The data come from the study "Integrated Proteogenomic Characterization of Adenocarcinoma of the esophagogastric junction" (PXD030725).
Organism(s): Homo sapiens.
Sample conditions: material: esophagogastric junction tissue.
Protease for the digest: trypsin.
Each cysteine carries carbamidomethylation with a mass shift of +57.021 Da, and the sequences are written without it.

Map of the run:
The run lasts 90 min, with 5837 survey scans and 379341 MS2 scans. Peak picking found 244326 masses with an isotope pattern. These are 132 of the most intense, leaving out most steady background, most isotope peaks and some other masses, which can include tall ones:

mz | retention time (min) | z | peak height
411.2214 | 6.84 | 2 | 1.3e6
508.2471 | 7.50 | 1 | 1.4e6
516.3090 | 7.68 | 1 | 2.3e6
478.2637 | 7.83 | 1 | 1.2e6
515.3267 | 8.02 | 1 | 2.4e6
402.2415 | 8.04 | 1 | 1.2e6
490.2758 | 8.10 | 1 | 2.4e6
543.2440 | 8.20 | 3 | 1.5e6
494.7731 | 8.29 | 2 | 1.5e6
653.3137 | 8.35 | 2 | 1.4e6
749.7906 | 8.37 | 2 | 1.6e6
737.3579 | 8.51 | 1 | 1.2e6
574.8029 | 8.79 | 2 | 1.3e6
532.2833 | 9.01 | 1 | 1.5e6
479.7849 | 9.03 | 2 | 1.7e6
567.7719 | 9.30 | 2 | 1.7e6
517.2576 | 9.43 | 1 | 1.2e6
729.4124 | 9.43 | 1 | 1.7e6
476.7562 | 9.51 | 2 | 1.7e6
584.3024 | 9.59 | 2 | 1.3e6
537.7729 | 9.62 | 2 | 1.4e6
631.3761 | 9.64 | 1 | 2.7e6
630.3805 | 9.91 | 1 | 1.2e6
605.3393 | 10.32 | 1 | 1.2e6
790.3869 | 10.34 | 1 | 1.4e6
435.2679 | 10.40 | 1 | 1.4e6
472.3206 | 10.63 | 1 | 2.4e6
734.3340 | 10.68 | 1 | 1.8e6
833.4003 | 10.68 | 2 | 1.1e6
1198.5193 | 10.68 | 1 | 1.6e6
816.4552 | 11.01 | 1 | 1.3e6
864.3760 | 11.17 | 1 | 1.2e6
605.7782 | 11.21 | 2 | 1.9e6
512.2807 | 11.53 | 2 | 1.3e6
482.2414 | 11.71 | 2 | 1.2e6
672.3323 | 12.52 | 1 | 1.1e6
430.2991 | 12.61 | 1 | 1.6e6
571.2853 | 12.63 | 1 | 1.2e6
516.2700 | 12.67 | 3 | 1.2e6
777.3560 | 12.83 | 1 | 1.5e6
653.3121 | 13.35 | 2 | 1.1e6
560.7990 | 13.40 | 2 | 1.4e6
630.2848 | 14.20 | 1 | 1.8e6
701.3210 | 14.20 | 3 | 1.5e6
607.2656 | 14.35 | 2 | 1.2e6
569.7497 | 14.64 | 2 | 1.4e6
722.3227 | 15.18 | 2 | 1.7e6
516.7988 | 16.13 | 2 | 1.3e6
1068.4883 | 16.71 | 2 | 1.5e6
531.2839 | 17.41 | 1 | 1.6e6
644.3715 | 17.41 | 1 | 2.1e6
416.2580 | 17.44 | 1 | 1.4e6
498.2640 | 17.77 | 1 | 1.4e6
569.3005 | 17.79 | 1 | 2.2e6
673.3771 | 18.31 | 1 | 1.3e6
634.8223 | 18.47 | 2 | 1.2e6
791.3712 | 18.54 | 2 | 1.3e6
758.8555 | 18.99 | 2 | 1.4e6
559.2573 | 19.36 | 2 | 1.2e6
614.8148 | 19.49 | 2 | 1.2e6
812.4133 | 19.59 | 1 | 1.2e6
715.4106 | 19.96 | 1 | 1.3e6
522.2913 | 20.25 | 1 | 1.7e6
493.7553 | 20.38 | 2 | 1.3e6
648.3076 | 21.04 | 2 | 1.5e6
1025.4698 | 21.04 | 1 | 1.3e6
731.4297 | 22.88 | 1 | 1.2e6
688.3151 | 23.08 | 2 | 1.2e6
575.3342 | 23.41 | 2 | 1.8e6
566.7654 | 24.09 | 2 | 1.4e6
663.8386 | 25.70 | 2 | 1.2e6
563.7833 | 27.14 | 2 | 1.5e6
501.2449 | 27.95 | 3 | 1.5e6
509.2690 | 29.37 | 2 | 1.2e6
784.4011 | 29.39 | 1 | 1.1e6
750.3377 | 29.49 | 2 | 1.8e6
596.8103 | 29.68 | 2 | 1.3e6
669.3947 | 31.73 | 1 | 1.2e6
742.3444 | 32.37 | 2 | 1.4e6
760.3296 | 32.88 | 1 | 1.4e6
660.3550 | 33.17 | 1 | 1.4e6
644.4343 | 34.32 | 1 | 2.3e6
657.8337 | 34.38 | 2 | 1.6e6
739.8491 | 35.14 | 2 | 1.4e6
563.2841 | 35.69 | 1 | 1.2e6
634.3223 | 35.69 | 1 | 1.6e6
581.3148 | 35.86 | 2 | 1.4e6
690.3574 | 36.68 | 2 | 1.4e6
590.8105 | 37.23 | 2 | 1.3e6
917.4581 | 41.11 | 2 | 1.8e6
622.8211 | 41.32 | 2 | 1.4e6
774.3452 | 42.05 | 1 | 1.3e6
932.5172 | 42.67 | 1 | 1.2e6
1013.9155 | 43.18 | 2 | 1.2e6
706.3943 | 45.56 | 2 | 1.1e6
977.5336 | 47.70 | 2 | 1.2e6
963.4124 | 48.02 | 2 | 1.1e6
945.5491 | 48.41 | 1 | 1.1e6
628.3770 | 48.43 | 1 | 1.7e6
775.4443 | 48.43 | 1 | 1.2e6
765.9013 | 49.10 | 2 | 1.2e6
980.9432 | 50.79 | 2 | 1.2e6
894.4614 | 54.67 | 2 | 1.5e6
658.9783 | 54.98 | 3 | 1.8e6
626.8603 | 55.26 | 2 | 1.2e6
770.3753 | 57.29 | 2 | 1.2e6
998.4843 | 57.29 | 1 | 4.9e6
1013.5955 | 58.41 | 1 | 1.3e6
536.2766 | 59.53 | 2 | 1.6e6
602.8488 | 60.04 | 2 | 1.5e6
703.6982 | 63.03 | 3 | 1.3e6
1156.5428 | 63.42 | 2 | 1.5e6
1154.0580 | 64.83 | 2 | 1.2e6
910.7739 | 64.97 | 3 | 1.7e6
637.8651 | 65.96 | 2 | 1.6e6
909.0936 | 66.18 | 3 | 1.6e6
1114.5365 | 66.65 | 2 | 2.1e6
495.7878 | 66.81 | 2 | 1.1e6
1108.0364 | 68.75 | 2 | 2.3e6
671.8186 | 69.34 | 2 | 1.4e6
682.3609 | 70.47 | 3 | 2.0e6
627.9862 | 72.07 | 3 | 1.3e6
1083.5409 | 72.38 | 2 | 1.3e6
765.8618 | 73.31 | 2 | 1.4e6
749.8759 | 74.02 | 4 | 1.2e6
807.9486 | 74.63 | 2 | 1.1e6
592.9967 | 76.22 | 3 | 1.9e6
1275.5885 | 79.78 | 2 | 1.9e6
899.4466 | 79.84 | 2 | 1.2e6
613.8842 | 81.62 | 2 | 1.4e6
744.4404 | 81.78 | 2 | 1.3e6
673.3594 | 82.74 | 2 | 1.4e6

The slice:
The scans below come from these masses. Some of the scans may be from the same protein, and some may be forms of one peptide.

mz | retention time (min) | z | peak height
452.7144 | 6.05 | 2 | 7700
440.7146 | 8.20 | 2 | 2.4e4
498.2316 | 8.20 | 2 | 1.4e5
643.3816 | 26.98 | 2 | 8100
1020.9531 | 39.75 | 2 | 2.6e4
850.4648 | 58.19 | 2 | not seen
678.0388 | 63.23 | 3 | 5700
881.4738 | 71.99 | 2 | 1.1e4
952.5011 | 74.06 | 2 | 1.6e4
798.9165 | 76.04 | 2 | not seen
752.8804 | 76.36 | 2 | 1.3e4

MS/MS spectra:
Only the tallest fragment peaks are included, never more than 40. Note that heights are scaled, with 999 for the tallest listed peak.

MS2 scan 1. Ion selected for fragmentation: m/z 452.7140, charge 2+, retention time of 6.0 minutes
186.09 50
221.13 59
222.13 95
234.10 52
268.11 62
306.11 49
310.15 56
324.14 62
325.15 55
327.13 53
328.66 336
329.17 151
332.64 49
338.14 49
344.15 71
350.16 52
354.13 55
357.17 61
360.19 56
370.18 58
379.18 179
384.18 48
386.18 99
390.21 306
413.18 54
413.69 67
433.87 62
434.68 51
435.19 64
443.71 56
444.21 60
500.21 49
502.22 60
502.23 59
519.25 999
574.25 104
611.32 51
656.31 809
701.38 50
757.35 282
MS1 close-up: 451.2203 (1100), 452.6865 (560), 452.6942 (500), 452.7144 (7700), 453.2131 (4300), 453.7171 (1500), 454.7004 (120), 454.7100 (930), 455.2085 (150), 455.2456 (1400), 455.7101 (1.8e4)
Proposed sequence: FTHESQR (0.75); alternatively another sequence or form (0.25)
Protein: Delta(24)-sterol reductase (DHCR24, Q15392), if the peptide is right
Fragment annotation: 221.13 is a2 | 328.66 is y5²⁺ | 370.18 is y6-H2O²⁺ | 379.18 is y6²⁺ | 386.18 is b3 | 390.21 is y3 | 443.71 is precursor-H2O²⁺ | 444.21 is precursor-NH3²⁺ | 502.22 is y4-NH3 | 519.25 is y4 | 656.31 is y5 | 757.35 is y6

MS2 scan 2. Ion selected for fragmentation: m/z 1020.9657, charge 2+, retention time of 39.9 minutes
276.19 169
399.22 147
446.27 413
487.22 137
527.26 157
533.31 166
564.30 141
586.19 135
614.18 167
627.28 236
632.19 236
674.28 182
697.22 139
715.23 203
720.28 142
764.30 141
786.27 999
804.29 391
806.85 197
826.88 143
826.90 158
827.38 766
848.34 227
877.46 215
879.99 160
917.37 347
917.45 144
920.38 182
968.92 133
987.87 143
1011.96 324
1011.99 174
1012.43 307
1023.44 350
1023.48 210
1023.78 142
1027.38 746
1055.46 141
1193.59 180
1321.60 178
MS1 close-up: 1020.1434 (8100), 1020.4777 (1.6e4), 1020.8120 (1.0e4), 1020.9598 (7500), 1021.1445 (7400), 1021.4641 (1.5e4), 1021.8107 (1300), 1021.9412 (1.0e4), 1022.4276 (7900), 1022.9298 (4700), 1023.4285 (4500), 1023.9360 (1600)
Proposed sequence: VAEVDCSSTNTCALSGLTR (0.90)
Protein: Guanine nucleotide exchange factor for Rab-3A (RAB3IL1, Q8TBN0)
Fragment annotation: 399.22 is b4 | 446.27 is y4 | 674.28 is b6 | 848.34 is b8 | 877.46 is y8 | 1011.96 is precursor-H2O²⁺ | 1193.59 is y11

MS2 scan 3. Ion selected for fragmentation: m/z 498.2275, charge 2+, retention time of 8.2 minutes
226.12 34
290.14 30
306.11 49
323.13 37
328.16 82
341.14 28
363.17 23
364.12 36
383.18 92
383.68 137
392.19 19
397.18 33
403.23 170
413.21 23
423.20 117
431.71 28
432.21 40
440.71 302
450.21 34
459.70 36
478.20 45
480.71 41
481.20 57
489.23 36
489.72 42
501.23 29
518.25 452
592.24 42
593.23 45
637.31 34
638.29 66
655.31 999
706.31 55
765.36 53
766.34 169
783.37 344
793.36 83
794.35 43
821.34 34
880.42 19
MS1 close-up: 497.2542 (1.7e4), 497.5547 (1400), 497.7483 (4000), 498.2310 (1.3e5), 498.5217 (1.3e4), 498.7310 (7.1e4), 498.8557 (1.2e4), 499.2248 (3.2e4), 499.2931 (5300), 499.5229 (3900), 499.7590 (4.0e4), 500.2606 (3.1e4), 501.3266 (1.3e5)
Proposed sequence: DPQHDLDR (0.99)
Protein: Cytochrome b-c1 complex subunit Rieske, mitochondrial (UQCRFS1, P47985) (or a close relative)
Fragment annotation: 226.12 is int. PQ | 290.14 is y2 | 323.13 is b3-H2O | 328.16 is y5²⁺ | 341.14 is b3 | 363.17 is int. PQH | 383.18 is y6-H2O²⁺ | 383.68 is y6-NH3²⁺ | 392.19 is y6²⁺ | 403.23 is y3 | 431.71 is y7-H2O²⁺ | 432.21 is y7-NH3²⁺ | 440.71 is y7²⁺ | 450.21 is a4 | 478.20 is b4 | 481.20 is int. HDLD | 489.23 is precursor-H2O²⁺ | 489.72 is precursor-NH3²⁺ | 501.23 is y4-NH3 | 518.25 is y4 | 593.23 is b5 | 637.31 is y5-H2O | 638.29 is y5-NH3 | 655.31 is y5 | 706.31 is b6 | 765.36 is y6-H2O | 766.34 is y6-NH3 | 783.37 is y6 | 821.34 is b7 | 880.42 is y7

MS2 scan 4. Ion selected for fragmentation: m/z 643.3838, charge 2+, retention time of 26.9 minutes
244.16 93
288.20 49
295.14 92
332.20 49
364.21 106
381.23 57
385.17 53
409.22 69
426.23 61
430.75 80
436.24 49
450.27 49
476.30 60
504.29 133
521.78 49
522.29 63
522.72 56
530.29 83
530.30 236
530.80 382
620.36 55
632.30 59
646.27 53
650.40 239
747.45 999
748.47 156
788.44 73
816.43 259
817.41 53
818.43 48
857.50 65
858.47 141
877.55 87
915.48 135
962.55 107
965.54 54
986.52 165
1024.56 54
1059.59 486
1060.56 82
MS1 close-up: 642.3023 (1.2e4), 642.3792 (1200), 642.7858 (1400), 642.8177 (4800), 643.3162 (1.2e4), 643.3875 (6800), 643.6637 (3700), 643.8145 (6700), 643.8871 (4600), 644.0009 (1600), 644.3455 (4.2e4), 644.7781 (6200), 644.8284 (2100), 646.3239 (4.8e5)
Proposed sequence: ILPSQPGLVHPK (0.99)
Protein: Delta(24)-sterol reductase (DHCR24, Q15392)
Fragment annotation: 244.16 is y2 | 381.23 is y3 | 426.23 is int. LPSQ | 504.29 is int. PGLVH | 521.78 is y10-NH3²⁺ | 522.29 is b5-NH3 | 530.30 is y10²⁺ | 650.40 is y6 | 747.45 is y7 | 858.47 is y8-NH3 | 962.55 is y9 | 1059.59 is y10

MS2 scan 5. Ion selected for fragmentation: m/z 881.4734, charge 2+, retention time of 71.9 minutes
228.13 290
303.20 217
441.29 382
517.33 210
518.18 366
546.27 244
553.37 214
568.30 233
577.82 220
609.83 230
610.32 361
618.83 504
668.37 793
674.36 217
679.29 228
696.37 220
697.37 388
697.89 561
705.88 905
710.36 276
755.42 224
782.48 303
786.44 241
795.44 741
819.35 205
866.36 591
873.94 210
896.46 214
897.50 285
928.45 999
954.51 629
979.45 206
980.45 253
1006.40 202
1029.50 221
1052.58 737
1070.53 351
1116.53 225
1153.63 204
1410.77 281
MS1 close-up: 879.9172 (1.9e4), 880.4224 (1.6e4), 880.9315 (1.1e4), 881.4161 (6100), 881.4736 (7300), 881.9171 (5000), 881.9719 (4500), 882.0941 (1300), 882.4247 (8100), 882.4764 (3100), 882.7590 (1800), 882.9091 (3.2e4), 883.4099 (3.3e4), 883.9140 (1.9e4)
Proposed sequence: KGFSYLVTGVTTVGVAY (0.75); alternatively another sequence or form (0.25)
Protein: Cytochrome b-c1 complex subunit Rieske, mitochondrial (UQCRFS1, P47985) (or a close relative), if the peptide is right
Fragment annotation: 228.13 is int. GVA | 618.83 is b12-H2O²⁺ | 668.37 is b13-H2O²⁺ | 696.37 is b6 | 697.37 is b14-NH3²⁺ | 705.88 is b14²⁺ | 755.42 is b15²⁺ | 795.44 is b7 | 1052.58 is b10 | 1153.63 is b11 | 1410.77 is b14

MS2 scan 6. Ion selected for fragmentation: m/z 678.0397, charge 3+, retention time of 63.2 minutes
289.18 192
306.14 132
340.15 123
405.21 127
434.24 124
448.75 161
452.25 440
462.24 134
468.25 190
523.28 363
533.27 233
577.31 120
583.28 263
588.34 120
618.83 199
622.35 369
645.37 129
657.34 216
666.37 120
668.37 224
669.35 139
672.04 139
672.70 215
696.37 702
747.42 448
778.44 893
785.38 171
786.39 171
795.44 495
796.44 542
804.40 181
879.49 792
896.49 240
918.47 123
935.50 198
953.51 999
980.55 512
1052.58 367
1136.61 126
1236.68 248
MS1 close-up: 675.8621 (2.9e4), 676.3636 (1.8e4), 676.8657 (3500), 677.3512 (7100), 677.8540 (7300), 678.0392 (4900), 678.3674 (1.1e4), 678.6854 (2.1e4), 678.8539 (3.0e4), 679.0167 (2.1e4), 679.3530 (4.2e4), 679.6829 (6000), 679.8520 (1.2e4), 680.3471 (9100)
Proposed sequence: KGFSYLVTGVTTVGVAYAAK (0.99)
Protein: Cytochrome b-c1 complex subunit Rieske, mitochondrial (UQCRFS1, P47985) (or a close relative)
Fragment annotation: 289.18 is y3 | 306.14 is int. AYA | 405.21 is int. VAYA | 434.24 is y4-H2O | 448.75 is b8²⁺ | 452.25 is y4 | 468.25 is b9-H2O²⁺ | 523.28 is y5 | 577.31 is b11²⁺ | 583.28 is b5 | 618.83 is b12-H2O²⁺ | 622.35 is y6 | 668.37 is b13-H2O²⁺ | 672.04 is precursor-H2O³⁺ | 696.37 is b6 | 778.44 is y8 | 795.44 is b7 | 879.49 is y9 | 896.49 is b8 | 935.50 is b9-H2O | 953.51 is b9 | 980.55 is y10 | 1052.58 is b10 | 1136.61 is y12 | 1236.68 is b12-H2O

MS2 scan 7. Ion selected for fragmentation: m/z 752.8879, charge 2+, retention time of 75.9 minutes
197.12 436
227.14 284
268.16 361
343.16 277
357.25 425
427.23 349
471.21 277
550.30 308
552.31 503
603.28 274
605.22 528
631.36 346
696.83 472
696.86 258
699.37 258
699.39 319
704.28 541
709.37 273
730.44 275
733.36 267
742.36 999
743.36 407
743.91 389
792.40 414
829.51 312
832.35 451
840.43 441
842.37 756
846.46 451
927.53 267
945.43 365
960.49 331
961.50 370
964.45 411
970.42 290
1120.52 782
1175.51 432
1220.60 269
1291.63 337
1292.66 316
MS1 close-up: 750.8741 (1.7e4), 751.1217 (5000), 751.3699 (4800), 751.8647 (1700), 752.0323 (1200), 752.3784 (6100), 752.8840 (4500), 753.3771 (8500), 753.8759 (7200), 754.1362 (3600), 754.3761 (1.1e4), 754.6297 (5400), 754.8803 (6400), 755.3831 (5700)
Proposed sequence: ITAVCNFFTYIR (0.90)
Protein: Guanine nucleotide exchange factor for Rab-3A (RAB3IL1, Q8TBN0)
Fragment annotation: 268.16 is b3-H2O | 552.31 is y4 | 699.39 is y5 | 846.46 is y6 | 960.49 is y7 | 961.50 is y7 iso1 | 1120.52 is y8

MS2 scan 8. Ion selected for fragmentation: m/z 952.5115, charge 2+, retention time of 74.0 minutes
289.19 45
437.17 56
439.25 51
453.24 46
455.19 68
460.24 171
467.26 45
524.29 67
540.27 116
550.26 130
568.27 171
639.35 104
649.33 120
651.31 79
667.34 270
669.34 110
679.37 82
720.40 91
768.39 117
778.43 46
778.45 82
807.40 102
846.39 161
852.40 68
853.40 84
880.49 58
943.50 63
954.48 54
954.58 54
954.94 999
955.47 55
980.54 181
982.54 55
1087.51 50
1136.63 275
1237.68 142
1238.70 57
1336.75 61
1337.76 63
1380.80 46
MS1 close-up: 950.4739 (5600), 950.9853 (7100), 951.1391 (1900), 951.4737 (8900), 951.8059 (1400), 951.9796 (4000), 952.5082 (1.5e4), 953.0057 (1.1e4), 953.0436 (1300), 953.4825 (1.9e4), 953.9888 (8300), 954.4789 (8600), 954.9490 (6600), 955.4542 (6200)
Against scan 6, the neutral mass is about 128.09 Da lighter. Recurring here: scan 6's y3, y8, y10 and y12. Shifted by that mass: that scan's b5 to 455.19 (b4 here), b6 to 568.27 (b5 here), b7 to 667.34 (b6 here), b8 to 768.39 (b7 here).
Proposed sequence: GFSYLVTGVTTVGVAYAAK (0.90)
Protein: Cytochrome b-c1 complex subunit Rieske, mitochondrial (UQCRFS1, P47985) (or a close relative)
Fragment annotation: 289.19 is y3 | 437.17 is b4-H2O | 455.19 is b4 | 550.26 is b5-H2O | 568.27 is b5 | 639.35 is a6 | 649.33 is b6-H2O | 667.34 is b6 | 679.37 is y7 | 768.39 is b7 | 778.45 is y8 | 807.40 is b8-H2O | 943.50 is precursor-H2O²⁺ | 980.54 is y10 | 1136.63 is y12 | 1237.68 is y13 | 1336.75 is y14 | 1337.76 is y14 iso1

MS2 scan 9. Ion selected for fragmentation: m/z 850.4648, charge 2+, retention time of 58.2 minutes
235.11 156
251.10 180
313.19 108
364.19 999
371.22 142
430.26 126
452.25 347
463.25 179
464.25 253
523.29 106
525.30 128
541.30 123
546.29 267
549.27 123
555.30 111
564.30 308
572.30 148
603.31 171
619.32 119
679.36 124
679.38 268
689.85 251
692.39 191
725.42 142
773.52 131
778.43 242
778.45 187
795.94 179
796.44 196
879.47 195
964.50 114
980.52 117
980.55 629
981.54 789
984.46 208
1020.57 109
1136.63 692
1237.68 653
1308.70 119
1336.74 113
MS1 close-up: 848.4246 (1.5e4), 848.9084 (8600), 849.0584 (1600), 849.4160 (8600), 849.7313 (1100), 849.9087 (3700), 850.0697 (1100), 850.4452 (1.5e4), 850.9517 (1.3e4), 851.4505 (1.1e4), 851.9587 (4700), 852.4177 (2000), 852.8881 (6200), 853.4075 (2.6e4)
Compared with scan 8, this peptide measures about 204.09 Da lighter. Recurring here: that scan's y7, y8, y10, y12, y13 and y14. Shifted by that mass: scan 8's b4 to 251.10 (b2 here), b5 to 364.19 (b3 here), b6 to 463.25 (b4 here), b7 to 564.30 (b5 here).
Proposed sequence: SYLVTGVTTVGVAYAAK (0.99)
Protein: Cytochrome b-c1 complex subunit Rieske, mitochondrial (UQCRFS1, P47985) (or a close relative)
Fragment annotation: 235.11 is int. AY | 251.10 is b2 | 364.19 is b3 | 452.25 is y4 | 463.25 is b4 | 523.29 is y5 | 546.29 is b5-H2O | 564.30 is b5 | 603.31 is b6-H2O | 679.38 is y7 | 725.42 is y15²⁺ | 778.45 is y8 | 980.55 is y10 | 1136.63 is y12 | 1237.68 is y13 | 1336.74 is y14

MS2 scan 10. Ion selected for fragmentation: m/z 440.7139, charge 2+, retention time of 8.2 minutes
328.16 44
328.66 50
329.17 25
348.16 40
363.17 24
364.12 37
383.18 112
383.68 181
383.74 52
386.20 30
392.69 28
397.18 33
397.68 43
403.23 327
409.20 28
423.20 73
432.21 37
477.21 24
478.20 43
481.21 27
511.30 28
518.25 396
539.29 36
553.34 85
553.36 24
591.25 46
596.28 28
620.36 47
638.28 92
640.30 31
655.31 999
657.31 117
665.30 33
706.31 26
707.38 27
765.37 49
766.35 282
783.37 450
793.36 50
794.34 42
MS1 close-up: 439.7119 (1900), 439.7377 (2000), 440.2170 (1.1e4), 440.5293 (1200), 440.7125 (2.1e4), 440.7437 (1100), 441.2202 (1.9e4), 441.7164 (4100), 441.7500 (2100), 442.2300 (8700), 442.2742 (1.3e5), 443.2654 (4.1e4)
Compared with scan 3, the neutral mass is about 115.03 Da lighter. The two peak together, so the shorter may have broken off the longer in the ion source. Shared peaks include scan 3's y3, y4, y5, y5²⁺ and y6. Moved by the same mass: that scan's b5 to 478.20 (b4 here), b7 to 706.31 (b6 here).
Proposed sequence: PQHDLDR (0.99)
Protein: Cytochrome b-c1 complex subunit Rieske, mitochondrial (UQCRFS1, P47985) (or a close relative)
Fragment annotation: 328.16 is y5²⁺ | 383.18 is y6-H2O²⁺ | 383.68 is y6-NH3²⁺ | 386.20 is y3-NH3 | 403.23 is y3 | 478.20 is b4 | 518.25 is y4 | 638.28 is y5-NH3 | 655.31 is y5 | 706.31 is b6 | 765.37 is y6-H2O | 766.35 is y6-NH3 | 783.37 is y6

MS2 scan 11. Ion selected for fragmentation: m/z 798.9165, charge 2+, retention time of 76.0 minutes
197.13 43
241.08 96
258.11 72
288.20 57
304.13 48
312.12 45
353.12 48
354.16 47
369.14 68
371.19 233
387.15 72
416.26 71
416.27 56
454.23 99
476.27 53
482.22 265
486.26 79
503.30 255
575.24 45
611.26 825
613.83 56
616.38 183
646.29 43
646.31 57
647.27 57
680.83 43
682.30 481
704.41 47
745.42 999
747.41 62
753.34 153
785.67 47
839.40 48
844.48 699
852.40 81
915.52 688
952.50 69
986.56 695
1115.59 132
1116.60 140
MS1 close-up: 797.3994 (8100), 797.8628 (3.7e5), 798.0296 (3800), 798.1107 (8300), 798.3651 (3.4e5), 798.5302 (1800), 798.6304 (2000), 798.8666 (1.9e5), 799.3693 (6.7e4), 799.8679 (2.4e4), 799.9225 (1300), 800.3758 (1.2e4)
Proposed sequence: [Glu->pyro-Glu]-EIEQEAAVELSQLR (0.75); alternatively another sequence or form (0.25)
Protein: Cytochrome b-c1 complex subunit Rieske, mitochondrial (UQCRFS1, P47985), if the peptide is right
Fragment annotation: 197.13 is a2 | 369.14 is int. EQE-H2O | 371.19 is int. IEQ | 387.15 is int. EQE | 416.27 is y3 | 454.23 is a4 | 482.22 is b4 | 486.26 is y4-NH3 | 503.30 is y4 | 611.26 is b5 | 616.38 is y5 | 682.30 is b6 | 745.42 is y6 | 753.34 is b7 | 844.48 is y7 | 852.40 is b8 | 915.52 is y8 | 986.56 is y9

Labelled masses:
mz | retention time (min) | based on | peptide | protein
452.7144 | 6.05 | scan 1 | FTHESQR (uncertain) | DHCR24, if the peptide is right
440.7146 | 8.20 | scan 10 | PQHDLDR | UQCRFS1 (or a close relative)
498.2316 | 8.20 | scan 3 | DPQHDLDR | UQCRFS1 (or a close relative)
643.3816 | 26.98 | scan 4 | ILPSQPGLVHPK | DHCR24
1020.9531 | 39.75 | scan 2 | VAEVDCSSTNTCALSGLTR | RAB3IL1
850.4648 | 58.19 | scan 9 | SYLVTGVTTVGVAYAAK | UQCRFS1 (or a close relative)
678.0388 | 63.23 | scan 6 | KGFSYLVTGVTTVGVAYAAK | UQCRFS1 (or a close relative)
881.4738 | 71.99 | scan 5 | KGFSYLVTGVTTVGVAY (uncertain) | UQCRFS1 (or a close relative), if the peptide is right
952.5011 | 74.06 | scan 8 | GFSYLVTGVTTVGVAYAAK | UQCRFS1 (or a close relative)
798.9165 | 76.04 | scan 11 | [Glu->pyro-Glu]-EIEQEAAVELSQLR (uncertain) | UQCRFS1, if the peptide is right
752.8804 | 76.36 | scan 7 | ITAVCNFFTYIR | RAB3IL1

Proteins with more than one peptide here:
- Scans 2 and 7: 2 peptides of Guanine nucleotide exchange factor for Rab-3A (RAB3IL1, Q8TBN0). These scans cover residues 291-309 and 334-345 of its 382 residues.
- Scans 3, 6, 8, 9 and 10: 5 peptides of Cytochrome b-c1 complex subunit Rieske, mitochondrial (UQCRFS1, P47985). These scans cover residues 111-130 and 197-204 of its 274 residues. Each could also come from a close relative. Scans 5 and 11 may belong here too.